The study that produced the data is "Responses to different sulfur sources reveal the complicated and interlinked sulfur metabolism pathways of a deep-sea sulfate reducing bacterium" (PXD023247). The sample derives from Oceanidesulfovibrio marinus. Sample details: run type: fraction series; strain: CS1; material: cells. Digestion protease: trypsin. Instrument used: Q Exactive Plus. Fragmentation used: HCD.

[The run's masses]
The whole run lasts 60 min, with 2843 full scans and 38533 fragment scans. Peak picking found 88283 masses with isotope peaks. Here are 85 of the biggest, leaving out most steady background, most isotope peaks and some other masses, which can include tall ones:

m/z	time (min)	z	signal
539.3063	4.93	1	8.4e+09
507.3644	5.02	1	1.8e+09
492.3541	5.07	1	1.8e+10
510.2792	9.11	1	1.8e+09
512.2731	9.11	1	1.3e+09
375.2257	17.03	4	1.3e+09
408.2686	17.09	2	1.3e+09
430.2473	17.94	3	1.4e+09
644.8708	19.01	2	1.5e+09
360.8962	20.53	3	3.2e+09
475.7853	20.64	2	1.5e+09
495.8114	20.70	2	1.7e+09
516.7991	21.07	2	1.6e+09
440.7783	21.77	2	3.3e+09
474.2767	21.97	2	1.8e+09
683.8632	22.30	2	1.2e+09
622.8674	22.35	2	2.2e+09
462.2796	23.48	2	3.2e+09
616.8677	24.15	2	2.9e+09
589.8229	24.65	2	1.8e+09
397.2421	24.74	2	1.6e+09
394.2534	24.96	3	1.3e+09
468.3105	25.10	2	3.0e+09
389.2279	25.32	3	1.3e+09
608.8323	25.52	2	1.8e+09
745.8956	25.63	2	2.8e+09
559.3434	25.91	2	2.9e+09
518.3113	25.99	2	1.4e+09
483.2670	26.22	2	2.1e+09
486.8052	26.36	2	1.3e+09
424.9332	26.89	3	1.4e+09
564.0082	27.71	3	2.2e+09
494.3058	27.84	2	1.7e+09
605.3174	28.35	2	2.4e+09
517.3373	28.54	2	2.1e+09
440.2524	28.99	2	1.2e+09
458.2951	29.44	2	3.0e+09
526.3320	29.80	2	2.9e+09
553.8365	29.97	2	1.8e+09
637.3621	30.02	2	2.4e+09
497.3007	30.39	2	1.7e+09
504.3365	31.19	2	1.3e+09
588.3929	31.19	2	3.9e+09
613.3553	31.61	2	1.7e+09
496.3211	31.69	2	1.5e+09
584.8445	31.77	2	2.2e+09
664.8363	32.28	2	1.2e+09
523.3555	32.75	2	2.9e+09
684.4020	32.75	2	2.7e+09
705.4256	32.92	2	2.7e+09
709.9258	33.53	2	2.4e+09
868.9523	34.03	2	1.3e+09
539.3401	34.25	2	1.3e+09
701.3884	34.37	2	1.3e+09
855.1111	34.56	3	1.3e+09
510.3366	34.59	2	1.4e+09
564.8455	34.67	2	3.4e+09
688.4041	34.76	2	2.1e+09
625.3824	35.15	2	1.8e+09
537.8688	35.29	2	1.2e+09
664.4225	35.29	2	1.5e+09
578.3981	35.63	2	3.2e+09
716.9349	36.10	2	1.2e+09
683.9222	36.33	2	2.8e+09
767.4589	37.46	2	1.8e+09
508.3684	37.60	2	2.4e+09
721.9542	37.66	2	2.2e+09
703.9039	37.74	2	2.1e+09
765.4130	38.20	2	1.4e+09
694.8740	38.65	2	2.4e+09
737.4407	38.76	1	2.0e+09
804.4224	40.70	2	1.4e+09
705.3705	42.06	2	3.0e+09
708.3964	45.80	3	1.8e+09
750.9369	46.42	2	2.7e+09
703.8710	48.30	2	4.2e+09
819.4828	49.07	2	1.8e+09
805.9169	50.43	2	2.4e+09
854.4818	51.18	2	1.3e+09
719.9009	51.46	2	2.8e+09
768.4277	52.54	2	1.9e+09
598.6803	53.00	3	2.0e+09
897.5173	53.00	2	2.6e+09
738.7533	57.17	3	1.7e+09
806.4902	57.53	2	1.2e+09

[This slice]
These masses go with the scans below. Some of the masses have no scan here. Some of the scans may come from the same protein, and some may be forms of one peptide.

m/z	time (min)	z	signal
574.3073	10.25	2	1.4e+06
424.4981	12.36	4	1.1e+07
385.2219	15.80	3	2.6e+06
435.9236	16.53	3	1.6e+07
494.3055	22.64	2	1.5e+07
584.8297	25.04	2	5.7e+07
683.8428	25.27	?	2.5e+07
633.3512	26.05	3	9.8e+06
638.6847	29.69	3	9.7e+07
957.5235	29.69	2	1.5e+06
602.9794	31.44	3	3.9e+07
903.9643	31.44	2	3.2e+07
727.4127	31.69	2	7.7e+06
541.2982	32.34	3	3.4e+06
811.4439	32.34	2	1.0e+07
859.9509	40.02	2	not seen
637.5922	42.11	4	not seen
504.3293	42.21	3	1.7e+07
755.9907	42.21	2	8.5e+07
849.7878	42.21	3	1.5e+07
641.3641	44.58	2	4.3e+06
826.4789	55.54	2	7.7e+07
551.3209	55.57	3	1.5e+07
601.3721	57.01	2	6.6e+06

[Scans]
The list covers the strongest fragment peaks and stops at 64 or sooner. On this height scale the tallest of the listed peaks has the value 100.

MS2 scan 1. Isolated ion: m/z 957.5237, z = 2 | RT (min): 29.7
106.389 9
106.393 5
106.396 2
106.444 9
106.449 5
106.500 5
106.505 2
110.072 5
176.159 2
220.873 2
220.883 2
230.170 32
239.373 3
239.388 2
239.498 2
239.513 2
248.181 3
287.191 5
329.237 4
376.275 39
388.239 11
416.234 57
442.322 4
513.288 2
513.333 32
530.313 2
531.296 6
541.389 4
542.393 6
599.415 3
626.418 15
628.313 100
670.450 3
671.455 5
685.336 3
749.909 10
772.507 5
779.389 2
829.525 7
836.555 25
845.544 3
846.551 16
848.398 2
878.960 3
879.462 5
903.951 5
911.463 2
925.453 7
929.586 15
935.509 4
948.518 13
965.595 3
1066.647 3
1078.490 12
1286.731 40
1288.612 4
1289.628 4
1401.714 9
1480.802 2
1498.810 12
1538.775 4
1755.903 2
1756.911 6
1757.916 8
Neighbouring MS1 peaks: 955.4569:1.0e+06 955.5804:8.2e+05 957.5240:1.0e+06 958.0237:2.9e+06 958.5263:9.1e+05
Possible sequences:
1) (+229.16)-GEPN(+0.98)GYTEPILHK(+229.16), probability 99%
Peak annotations: 110.072 = immonium H, 230.170 = tag ion, 287.191 = b1, 376.275 = y1, 388.239 = a2, 416.234 = b2, 513.288 = b3, 513.333 = y2, 626.418 = y3, 628.313 = b4, 685.336 = b5, 749.909 = y11 2+, 836.555 = y5, 848.398 = b6, 948.518 = prec-H2O 2+, 965.595 = y6, 1066.647 = y7, 1078.490 = b8, 1286.731 = y9, 1401.714 = b11, 1480.802 = y11-H2O, 1498.810 = y11, 1538.775 = b12

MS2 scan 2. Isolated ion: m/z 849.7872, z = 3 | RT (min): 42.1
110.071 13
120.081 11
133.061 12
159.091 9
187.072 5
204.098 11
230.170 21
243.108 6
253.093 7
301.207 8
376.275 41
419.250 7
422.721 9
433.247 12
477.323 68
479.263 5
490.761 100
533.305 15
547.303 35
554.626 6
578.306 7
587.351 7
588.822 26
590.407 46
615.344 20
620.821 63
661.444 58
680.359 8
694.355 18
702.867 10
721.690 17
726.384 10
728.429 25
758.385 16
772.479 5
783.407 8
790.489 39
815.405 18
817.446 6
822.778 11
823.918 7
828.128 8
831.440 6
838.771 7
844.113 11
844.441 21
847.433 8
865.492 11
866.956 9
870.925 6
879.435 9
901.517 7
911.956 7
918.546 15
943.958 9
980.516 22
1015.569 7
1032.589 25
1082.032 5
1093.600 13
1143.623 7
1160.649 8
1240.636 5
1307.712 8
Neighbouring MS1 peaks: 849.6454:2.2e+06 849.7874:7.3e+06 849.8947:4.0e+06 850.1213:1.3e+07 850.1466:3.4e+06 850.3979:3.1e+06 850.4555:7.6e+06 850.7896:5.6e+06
Possible sequences:
1) (+229.16)-AWQLHDIM(+15.99)FQNQEALTK(+229.16), probability 99%
Peak annotations: 110.071 = immonium H, 120.081 = immonium F, 159.091 = immonium W, 230.170 = tag ion, 243.108 = int QN, 253.093 = int HD, 301.207 = b1, 376.275 = y1, 433.247 = b5 2+, 477.323 = y2, 479.263 = int LHDI, 490.761 = b6 2+, 547.303 = b7 2+, 587.351 = a3, 590.407 = y3, 615.344 = b3, 620.821 = b8 2+, 661.444 = y4, 694.355 = b9 2+, 728.429 = b4, 758.385 = b10 2+, 772.479 = y5-H2O, 790.489 = y5, 815.405 = b11 2+, 844.113 = prec-NH3 3+, 844.441 = prec-NH3 3+ 13C, 865.492 = b5, 870.925 = b12-NH3 2+, 879.435 = b12 2+, 901.517 = y6-NH3, 918.546 = y6, 943.958 = b13 2+, 980.516 = b6, 1015.569 = y7-NH3, 1032.589 = y7, 1093.600 = b7, 1143.623 = y8-NH3, 1160.649 = y8, 1240.636 = b8, 1307.712 = y9

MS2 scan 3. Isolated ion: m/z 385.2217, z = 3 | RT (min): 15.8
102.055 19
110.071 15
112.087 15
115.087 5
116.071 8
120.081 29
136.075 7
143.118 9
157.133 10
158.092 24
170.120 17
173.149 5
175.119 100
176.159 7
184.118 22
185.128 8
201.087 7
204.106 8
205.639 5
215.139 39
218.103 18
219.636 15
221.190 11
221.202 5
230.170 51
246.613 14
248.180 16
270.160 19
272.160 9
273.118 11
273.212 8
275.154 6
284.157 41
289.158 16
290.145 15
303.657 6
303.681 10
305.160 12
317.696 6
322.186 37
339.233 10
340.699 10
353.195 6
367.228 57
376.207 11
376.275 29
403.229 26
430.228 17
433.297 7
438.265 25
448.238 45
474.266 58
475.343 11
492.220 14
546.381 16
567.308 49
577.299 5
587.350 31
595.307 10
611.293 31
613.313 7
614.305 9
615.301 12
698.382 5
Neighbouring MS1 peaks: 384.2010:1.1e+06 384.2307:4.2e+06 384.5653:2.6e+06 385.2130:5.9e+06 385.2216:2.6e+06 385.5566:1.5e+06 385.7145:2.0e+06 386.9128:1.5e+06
Possible sequences:
1) (+229.16)-HAELAIDR, probability 99%
Peak annotations: 102.055 = immonium E, 110.071 = immonium H, 112.087 = immonium R-NH3, 157.133 = int LA-CO, 158.092 = y1-NH3, 175.119 = y1, 184.118 = b1 2+, 185.128 = int LA, 201.087 = int AE, 219.636 = b2 2+, 230.170 = tag ion, 273.118 = y2-NH3, 275.154 = b3-H2O 2+, 284.157 = b3 2+, 290.145 = y2, 339.233 = a1, 340.699 = b4 2+, 367.228 = b1, 403.229 = y3, 438.265 = b2, 474.266 = y4, 567.308 = b3, 587.350 = y5, 698.382 = y6-H2O

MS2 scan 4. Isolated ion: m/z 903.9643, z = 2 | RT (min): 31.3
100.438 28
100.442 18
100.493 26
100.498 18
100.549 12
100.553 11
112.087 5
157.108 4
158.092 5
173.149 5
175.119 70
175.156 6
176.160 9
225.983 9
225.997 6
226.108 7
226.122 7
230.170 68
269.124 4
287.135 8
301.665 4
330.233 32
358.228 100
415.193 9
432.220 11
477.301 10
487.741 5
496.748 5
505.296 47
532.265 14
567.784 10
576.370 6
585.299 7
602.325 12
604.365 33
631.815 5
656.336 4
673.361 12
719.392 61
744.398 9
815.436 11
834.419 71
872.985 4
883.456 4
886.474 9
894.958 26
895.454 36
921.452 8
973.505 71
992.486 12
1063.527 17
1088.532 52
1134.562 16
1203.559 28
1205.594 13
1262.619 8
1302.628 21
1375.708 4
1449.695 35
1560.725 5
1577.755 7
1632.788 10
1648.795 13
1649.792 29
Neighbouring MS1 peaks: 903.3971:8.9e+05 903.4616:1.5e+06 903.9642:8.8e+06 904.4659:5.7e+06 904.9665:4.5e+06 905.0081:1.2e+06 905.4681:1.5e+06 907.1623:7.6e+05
Possible sequences:
1) (+229.16)-QFVDDSAAAAGLGAER, probability 99%
Peak annotations: 112.087 = immonium R-NH3, 157.108 = y1-H2O, 158.092 = y1-NH3, 175.119 = y1, 230.170 = tag ion, 287.135 = y2-NH3, 330.233 = a1, 358.228 = b1, 415.193 = y4-NH3, 432.220 = y4, 477.301 = a2, 505.296 = b2, 576.370 = a3, 585.299 = y6-NH3, 602.325 = y6, 604.365 = b3, 656.336 = y7-NH3, 673.361 = y7, 719.392 = b4, 744.398 = y8, 815.436 = y9, 834.419 = b5, 886.474 = y10, 894.958 = prec-H2O 2+, 895.454 = prec-NH3 2+, 921.452 = b6, 973.505 = y11, 992.486 = b7, 1063.527 = b8, 1088.532 = y12, 1134.562 = b9, 1203.559 = y13, 1205.594 = b10, 1262.619 = b11, 1302.628 = y14, 1375.708 = b12, 1449.695 = y15

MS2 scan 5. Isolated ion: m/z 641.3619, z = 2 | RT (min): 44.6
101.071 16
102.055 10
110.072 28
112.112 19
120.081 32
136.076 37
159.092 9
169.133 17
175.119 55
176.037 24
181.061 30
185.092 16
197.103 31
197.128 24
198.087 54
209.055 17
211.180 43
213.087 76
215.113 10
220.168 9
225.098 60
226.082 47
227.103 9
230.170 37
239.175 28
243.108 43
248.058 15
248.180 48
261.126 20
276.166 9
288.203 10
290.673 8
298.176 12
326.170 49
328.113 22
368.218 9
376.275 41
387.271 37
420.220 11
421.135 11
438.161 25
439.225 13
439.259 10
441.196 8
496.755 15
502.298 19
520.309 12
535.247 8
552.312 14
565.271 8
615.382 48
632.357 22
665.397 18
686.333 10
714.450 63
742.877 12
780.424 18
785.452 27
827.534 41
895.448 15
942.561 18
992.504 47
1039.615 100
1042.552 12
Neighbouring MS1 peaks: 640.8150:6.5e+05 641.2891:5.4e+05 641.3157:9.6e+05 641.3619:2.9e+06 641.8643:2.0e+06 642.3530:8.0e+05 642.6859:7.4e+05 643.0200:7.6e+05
Possible sequences:
1) QNPDIVLDVLR, probability 99%
Peak annotations: 101.071 = a1, 175.119 = y1, 215.113 = a2, 225.098 = b2-H2O, 226.082 = b2-NH3, 243.108 = b2, 288.203 = y2, 326.170 = int PDI, 387.271 = y3, 438.161 = b4-NH3, 502.298 = y4, 520.309 = y9 2+, 615.382 = y5, 632.357 = prec-H2O 2+, 714.450 = y6, 780.424 = b7, 827.534 = y7, 895.448 = b8, 942.561 = y8, 1039.615 = y9

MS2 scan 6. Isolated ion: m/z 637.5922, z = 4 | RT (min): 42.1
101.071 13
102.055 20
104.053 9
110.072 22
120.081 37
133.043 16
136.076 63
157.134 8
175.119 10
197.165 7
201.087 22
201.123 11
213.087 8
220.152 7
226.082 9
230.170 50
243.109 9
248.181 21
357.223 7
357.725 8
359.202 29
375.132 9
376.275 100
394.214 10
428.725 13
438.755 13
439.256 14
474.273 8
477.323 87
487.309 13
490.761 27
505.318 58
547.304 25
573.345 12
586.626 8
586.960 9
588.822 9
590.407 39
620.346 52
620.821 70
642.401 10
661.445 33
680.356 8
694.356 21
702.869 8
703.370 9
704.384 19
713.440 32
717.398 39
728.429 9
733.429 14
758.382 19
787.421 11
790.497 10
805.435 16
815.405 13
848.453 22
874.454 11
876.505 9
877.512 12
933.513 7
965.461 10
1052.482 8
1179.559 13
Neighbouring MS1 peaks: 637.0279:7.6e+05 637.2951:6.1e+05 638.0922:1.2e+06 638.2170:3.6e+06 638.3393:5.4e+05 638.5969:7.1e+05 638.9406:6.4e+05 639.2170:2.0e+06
Same neutral mass as scan 2, at another charge and at about the same time. The peaks in common include scan 2's b8 2+, b9 2+, b10 2+, b11 2+, y1, y2, y3 and y4.
Possible sequences:
1) (+229.16)-AWQLHDIM(+15.99)FQNQEALTK(+229.16), probability 99%
Peak annotations: 101.071 = immonium Q, 102.055 = immonium E, 104.053 = immonium M, 110.072 = immonium H, 120.081 = immonium F, 201.087 = int EA, 230.170 = tag ion, 243.109 = int QN, 376.275 = y1, 477.323 = y2, 490.761 = b6 2+, 547.304 = b7 2+, 590.407 = y3, 620.821 = b8 2+, 661.445 = y4, 694.356 = b9 2+, 728.429 = b4, 758.382 = b10 2+, 815.405 = b11 2+, 848.453 = b5-NH3
Likely co-fragmented peptide: (+229.16)-LETMTC(+57.02)VDLDEK(+229.16) [z=3] - 505.318 = y2, 573.345 = b3, 620.346 = y3, 704.384 = b4, 733.429 = y4, 805.435 = b5, 965.461 = b6, 1179.559 = b8

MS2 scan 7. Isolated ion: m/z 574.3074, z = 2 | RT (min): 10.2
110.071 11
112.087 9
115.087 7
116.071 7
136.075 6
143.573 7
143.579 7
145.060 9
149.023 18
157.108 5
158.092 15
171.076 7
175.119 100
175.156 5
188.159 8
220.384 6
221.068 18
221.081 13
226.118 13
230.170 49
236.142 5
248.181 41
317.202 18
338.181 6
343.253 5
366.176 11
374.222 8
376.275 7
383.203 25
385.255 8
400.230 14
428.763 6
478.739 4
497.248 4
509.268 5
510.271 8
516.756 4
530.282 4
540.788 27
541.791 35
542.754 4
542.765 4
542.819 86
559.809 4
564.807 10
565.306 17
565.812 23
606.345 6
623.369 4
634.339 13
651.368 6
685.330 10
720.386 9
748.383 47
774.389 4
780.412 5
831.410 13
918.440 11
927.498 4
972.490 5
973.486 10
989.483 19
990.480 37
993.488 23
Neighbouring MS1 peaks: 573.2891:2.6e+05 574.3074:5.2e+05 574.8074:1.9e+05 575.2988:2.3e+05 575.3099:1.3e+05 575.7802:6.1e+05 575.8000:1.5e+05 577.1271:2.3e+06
Possible sequences:
1) (+229.16)-SGPYNPQR, probability 99%
Peak annotations: 112.087 = immonium R-NH3, 136.075 = immonium Y, 157.108 = y1-H2O, 158.092 = y1-NH3, 175.119 = y1, 230.170 = tag ion, 317.202 = b1, 374.222 = b2, 383.203 = y3-NH3, 400.230 = y3, 497.248 = y4-NH3, 565.306 = prec-H2O 2+, 565.812 = prec-H2O 2+ 13C, 606.345 = a4, 634.339 = b4, 720.386 = a5, 748.383 = b5, 774.389 = y6, 831.410 = y7, 973.486 = b7

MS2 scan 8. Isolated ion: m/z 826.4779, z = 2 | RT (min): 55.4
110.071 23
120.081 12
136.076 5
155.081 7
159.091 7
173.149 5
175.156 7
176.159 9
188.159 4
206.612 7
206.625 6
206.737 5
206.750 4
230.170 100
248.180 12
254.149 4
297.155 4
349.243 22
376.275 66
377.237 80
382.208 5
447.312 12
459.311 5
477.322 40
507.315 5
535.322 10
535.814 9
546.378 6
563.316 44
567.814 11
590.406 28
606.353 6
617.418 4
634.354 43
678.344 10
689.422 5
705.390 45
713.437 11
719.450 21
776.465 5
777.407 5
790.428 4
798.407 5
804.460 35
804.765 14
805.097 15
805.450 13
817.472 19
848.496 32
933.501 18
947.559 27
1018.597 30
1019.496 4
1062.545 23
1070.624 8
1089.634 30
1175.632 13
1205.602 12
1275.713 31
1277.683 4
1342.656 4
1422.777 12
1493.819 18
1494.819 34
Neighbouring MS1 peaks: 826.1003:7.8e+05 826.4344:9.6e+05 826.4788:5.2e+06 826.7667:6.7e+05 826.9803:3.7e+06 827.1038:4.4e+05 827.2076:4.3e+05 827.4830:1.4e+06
Possible sequences:
1) (+229.16)-FWAAVEEITK(+229.16), probability 99%
Peak annotations: 120.081 = immonium F, 159.091 = immonium W, 230.170 = tag ion, 349.243 = a1, 376.275 = y1, 377.237 = b1, 459.311 = y2-H2O, 477.322 = y2, 535.322 = a2, 563.316 = b2, 590.406 = y3, 634.354 = b3, 705.390 = b4, 719.450 = y4, 776.465 = a5, 804.460 = b5, 817.472 = prec-H2O 2+, 848.496 = y5, 933.501 = b6, 947.559 = y6, 1018.597 = y7, 1062.545 = b7, 1089.634 = y8, 1175.632 = b8, 1275.713 = y9
Likely co-fragmented peptide: (+229.16)-FWDVALEDHPGVQMVM(+15.99)K(+229.16) [z=3] - 678.344 = b3, 777.407 = b4, 1205.602 = b8, 1342.656 = b9

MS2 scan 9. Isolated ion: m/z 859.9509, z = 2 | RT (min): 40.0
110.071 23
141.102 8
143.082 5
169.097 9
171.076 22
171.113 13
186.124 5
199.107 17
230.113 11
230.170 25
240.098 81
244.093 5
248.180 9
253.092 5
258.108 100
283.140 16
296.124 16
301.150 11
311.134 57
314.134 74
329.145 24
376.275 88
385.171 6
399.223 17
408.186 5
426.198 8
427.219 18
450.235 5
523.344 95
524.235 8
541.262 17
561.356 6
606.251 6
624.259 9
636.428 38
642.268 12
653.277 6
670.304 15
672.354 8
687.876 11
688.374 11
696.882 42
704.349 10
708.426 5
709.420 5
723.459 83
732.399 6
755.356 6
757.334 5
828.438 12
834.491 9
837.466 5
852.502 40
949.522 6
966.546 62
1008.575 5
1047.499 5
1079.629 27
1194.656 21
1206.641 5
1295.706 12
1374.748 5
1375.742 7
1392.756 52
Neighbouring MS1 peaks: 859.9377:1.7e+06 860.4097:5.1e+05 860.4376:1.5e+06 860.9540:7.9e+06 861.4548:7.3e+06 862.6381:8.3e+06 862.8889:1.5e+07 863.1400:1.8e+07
Possible sequences: unknown

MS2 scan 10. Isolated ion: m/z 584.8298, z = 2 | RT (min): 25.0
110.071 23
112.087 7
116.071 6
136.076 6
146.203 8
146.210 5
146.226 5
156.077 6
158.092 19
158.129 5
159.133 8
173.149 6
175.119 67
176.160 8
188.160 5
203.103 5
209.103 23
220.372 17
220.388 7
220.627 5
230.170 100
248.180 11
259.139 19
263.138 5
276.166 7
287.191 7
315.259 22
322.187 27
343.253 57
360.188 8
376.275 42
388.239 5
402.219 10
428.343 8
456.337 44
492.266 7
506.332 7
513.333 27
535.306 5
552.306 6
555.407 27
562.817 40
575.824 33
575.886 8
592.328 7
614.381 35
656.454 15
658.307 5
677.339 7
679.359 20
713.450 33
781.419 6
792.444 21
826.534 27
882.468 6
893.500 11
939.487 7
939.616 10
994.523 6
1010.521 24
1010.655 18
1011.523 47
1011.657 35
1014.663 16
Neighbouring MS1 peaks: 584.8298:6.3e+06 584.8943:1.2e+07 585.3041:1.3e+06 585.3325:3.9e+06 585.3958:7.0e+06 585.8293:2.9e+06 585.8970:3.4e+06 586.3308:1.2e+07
Possible sequences:
1) (+229.16)-GTFGSLTTR, probability 99%
Peak annotations: 112.087 = immonium R-NH3, 158.092 = y1-NH3, 175.119 = y1, 230.170 = tag ion, 259.139 = y2-NH3, 276.166 = y2, 287.191 = b1, 360.188 = y3-NH3, 388.239 = b2, 535.306 = b3, 575.824 = prec-H2O 2+, 592.328 = b4, 679.359 = b5, 781.419 = y7, 792.444 = b6, 882.468 = y8, 893.500 = b7

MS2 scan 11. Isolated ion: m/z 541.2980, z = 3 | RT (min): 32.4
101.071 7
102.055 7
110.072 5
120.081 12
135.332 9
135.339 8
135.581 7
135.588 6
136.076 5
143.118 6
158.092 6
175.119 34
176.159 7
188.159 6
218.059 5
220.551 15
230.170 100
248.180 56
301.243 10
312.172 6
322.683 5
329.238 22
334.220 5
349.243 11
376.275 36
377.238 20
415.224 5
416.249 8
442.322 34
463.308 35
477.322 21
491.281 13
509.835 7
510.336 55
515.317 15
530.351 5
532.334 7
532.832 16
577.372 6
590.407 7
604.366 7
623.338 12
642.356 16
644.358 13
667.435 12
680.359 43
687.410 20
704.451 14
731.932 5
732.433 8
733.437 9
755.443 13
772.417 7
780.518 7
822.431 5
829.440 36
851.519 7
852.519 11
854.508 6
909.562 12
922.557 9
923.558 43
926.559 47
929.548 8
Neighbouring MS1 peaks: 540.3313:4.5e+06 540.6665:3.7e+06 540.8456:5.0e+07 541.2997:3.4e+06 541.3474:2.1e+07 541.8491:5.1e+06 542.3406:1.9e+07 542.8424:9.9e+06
Possible sequences:
1) (+229.16)-WVEQGIGC(+57.02)SK(+229.16), probability 99%
Peak annotations: 101.071 = immonium Q, 102.055 = immonium E, 230.170 = tag ion, 312.172 = y3 2+, 376.275 = y1, 416.249 = b1, 463.308 = y2, 515.317 = b2, 623.338 = y3, 644.358 = b3, 680.359 = y4, 772.417 = b4, 829.440 = b5

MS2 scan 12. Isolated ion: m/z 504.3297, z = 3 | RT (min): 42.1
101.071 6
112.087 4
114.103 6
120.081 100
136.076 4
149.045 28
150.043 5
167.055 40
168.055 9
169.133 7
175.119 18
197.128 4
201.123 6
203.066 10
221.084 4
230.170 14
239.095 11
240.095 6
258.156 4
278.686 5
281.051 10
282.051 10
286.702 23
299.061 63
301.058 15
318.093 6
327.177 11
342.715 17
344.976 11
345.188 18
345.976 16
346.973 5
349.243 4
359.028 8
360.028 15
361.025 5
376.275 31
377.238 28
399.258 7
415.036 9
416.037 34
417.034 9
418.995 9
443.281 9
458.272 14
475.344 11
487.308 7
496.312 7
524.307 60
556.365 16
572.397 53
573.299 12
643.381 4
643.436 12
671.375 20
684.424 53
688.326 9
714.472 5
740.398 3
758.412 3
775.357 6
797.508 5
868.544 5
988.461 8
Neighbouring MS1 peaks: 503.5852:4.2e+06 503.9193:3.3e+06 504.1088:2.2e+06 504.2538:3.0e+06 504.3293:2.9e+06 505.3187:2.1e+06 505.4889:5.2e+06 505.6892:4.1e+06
Possible sequences:
1) (+229.16)-VGGLQIAAPVK(+229.16), probability 99%
Peak annotations: 101.071 = immonium Q, 230.170 = tag ion, 286.702 = y3 2+, 376.275 = y1, 443.281 = b3, 475.344 = y2, 556.365 = b4, 572.397 = y3, 643.436 = y4, 684.424 = b5, 714.472 = y5, 797.508 = b6, 868.544 = b7

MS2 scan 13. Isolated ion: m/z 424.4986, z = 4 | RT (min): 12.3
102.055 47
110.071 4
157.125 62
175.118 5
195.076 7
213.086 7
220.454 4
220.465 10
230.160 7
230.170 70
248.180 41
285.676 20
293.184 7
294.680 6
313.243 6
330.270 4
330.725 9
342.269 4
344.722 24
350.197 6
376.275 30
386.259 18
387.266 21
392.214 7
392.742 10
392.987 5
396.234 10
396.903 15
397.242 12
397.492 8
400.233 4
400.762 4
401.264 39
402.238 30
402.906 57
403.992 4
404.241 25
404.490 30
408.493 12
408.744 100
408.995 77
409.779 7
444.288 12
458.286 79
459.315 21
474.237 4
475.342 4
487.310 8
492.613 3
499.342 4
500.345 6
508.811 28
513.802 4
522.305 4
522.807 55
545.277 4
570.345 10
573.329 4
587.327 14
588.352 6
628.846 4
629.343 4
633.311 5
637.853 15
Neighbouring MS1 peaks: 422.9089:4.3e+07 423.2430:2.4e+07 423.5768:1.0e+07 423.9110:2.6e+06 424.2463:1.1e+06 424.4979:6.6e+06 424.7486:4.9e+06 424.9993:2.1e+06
Possible sequences: unidentified

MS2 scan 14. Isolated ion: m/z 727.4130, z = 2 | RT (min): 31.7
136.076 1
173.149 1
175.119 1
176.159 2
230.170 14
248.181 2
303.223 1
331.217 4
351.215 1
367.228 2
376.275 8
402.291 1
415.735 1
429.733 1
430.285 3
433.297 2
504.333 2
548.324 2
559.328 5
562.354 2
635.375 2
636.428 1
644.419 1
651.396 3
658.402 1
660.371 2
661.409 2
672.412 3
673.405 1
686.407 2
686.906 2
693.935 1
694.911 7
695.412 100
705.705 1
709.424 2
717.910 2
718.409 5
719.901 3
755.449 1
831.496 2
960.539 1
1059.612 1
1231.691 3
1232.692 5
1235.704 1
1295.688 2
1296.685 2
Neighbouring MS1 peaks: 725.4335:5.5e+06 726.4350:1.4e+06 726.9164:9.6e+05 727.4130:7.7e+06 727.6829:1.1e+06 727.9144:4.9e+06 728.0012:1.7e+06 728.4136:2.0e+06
Possible sequences:
1) (+229.16)-TVELM(+15.99)MQK(+229.16), probability 95%
Peak annotations: 230.170 = tag ion, 303.223 = a1, 331.217 = b1, 376.275 = y1, 402.291 = a2, 430.285 = b2, 504.333 = y2, 559.328 = b3, 635.375 = y3, 644.419 = a4, 672.412 = b4, 695.412 = prec-CH4SO 2+, 718.409 = prec-H2O 2+, 755.449 = b5-CH4SO, 831.496 = y5-CH4SO, 960.539 = y6-CH4SO, 1059.612 = y7-CH4SO

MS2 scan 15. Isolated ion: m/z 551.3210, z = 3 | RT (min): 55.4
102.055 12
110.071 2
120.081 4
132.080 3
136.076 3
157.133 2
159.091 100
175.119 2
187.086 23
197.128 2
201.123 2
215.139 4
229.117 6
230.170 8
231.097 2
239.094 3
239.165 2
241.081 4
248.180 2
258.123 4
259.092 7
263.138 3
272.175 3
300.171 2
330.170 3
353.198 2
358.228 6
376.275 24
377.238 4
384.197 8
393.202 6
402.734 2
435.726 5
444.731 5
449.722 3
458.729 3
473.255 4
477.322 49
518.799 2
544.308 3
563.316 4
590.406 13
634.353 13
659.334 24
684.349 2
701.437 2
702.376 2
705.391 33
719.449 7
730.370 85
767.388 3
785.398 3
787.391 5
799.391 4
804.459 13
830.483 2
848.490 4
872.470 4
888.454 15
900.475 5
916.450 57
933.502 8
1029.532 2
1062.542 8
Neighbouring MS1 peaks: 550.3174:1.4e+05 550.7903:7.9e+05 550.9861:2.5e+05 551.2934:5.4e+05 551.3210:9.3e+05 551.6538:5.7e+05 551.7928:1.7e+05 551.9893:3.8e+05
The same neutral mass as scan 8, in a different charge state and at about the same time. Shared peaks include scan 8's b5, b6, b7, y1, y2, y3, y4 and y5.
Possible sequences:
1) (+229.16)-FWAAVEEITK(+229.16), probability 99%
Peak annotations: 102.055 = immonium E, 120.081 = immonium F, 159.091 = immonium W, 197.128 = int IT-H2O, 201.123 = int VE-CO, 215.139 = int IT, 229.117 = int VE, 230.170 = tag ion, 231.097 = int EE-CO, 239.165 = y2 2+, 241.081 = int EE-H2O, 258.123 = int WA, 259.092 = int EE, 376.275 = y1, 377.238 = b1, 477.322 = y2, 563.316 = b2, 590.406 = y3, 634.353 = b3, 701.437 = y4-H2O, 705.391 = b4, 719.449 = y4, 804.459 = b5, 830.483 = y5-H2O, 848.490 = y5, 933.502 = b6, 1062.542 = b7

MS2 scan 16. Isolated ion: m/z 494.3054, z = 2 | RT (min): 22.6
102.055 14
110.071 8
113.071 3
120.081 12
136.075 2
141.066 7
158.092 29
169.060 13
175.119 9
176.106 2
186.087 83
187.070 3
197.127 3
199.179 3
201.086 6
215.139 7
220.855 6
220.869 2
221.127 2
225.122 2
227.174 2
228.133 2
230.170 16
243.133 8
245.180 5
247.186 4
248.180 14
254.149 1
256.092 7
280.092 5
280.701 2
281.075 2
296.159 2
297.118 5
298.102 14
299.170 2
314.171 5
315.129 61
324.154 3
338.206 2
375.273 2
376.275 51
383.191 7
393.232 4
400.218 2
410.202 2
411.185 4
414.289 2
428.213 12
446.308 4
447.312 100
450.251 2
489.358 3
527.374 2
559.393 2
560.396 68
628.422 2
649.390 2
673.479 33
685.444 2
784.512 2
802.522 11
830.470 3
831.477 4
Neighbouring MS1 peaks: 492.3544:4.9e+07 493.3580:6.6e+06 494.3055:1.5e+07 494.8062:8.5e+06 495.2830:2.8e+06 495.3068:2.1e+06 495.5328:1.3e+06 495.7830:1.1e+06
Possible sequences:
1) NAELLAK(+229.16), probability 99%
Peak annotations: 102.055 = immonium E, 158.092 = a2, 169.060 = b2-NH3, 186.087 = b2, 199.179 = int LL-CO, 201.086 = int AE, 215.139 = int EL-CO, 225.122 = int EL-H2O, 227.174 = int LL, 230.170 = tag ion, 243.133 = int EL, 296.159 = int AEL-H2O, 297.118 = b3-H2O, 298.102 = b3-NH3, 314.171 = int AEL, 315.129 = b3, 376.275 = y1, 400.218 = a4, 410.202 = b4-H2O, 411.185 = b4-NH3, 428.213 = b4, 447.312 = y2, 560.396 = y3, 673.479 = y4, 784.512 = y5-H2O, 802.522 = y5

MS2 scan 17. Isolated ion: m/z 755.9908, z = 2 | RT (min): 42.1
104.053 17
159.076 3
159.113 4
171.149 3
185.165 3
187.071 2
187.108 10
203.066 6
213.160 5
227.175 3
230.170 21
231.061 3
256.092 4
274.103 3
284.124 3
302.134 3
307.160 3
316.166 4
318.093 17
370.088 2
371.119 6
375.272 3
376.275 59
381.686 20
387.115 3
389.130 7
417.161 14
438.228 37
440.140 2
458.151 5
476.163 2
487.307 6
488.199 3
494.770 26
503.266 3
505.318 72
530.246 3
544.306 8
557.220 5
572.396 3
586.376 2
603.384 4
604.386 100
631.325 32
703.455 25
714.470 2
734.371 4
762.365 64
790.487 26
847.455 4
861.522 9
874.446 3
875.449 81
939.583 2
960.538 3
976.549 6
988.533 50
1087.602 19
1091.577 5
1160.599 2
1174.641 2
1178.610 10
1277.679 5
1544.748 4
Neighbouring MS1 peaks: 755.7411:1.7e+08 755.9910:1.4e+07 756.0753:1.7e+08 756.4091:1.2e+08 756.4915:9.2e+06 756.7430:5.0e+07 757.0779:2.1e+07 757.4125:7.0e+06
The same neutral mass as scan 12, in a different charge state and at about the same time. Recurring here: scan 12's y1, y3 and y5.
Possible sequences:
1) (+229.16)-VGGLQIAAPVK(+229.16), probability 90%
Peak annotations: 230.170 = tag ion, 376.275 = y1, 572.396 = y3, 714.470 = y5, 939.583 = b8
Likely co-fragmented peptide: (+229.16)-EGSQMLIVSDDASVVEK(+229.16) [z=3] - 503.266 = b3, 505.318 = y2, 604.386 = y3, 631.325 = b4, 703.455 = y4, 762.365 = b5, 790.487 = y5, 861.522 = y6, 875.449 = b6, 976.549 = y7, 988.533 = b7, 1087.602 = b8, 1091.577 = y8, 1174.641 = b9, 1178.610 = y9, 1277.679 = y10

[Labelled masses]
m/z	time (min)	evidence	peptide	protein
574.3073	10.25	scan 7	(+229.16)-SGPYNPQR	glcB
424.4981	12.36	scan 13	not assigned	-
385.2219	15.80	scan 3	(+229.16)-HAELAIDR	glcB
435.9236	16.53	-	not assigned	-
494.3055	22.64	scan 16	NAELLAK(+229.16)	glcB
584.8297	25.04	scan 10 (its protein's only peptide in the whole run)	(+229.16)-GTFGSLTTR	Xanthine dehydrogenase family protein molybdopterin-binding subunit (A0ABX6NAW0) (rests on one peptide)
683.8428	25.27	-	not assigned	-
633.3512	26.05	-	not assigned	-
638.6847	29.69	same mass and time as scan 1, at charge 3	(+229.16)-GEPN(+0.98)GYTEPILHK(+229.16)	glcB
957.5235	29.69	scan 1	(+229.16)-GEPN(+0.98)GYTEPILHK(+229.16)	glcB
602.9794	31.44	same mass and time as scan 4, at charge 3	(+229.16)-QFVDDSAAAAGLGAER	glcB
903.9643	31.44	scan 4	(+229.16)-QFVDDSAAAAGLGAER	glcB
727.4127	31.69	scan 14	(+229.16)-TVELM(+15.99)MQK(+229.16)	Disulfide bond formation protein DsbA (A0ABX6NGT6)
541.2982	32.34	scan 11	(+229.16)-WVEQGIGC(+57.02)SK(+229.16)	glcB
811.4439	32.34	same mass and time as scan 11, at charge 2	(+229.16)-WVEQGIGC(+57.02)SK(+229.16)	glcB
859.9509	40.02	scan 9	not assigned	-
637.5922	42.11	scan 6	(+229.16)-AWQLHDIM(+15.99)FQNQEALTK(+229.16)	Disulfide bond formation protein DsbA (A0ABX6NGT6)
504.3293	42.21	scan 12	(+229.16)-VGGLQIAAPVK(+229.16)	glcB
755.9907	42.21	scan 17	(+229.16)-VGGLQIAAPVK(+229.16)	glcB
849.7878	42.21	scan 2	(+229.16)-AWQLHDIM(+15.99)FQNQEALTK(+229.16)	Disulfide bond formation protein DsbA (A0ABX6NGT6)
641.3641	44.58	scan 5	QNPDIVLDVLR	Disulfide bond formation protein DsbA (A0ABX6NGT6)
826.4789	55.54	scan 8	(+229.16)-FWAAVEEITK(+229.16)	glcB
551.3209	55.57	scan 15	(+229.16)-FWAAVEEITK(+229.16)	glcB
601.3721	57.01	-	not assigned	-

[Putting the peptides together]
- Scans 1, 3, 4, 7, 8, 11, 12, 15, 16 and 17: 8 peptides of Malate synthase G (glcB, A0ABX6NK01). These scans cover residues 6-42, 48-54, 155-162, 240-247, 611-620 and 703-715 of its 727 residues.
- Scans 2, 5, 6 and 14: 3 peptides of Disulfide bond formation protein DsbA (E8L03_08500, A0ABX6NGT6). These scans cover residues 42-52, 123-130 and 168-184 of its 287 residues.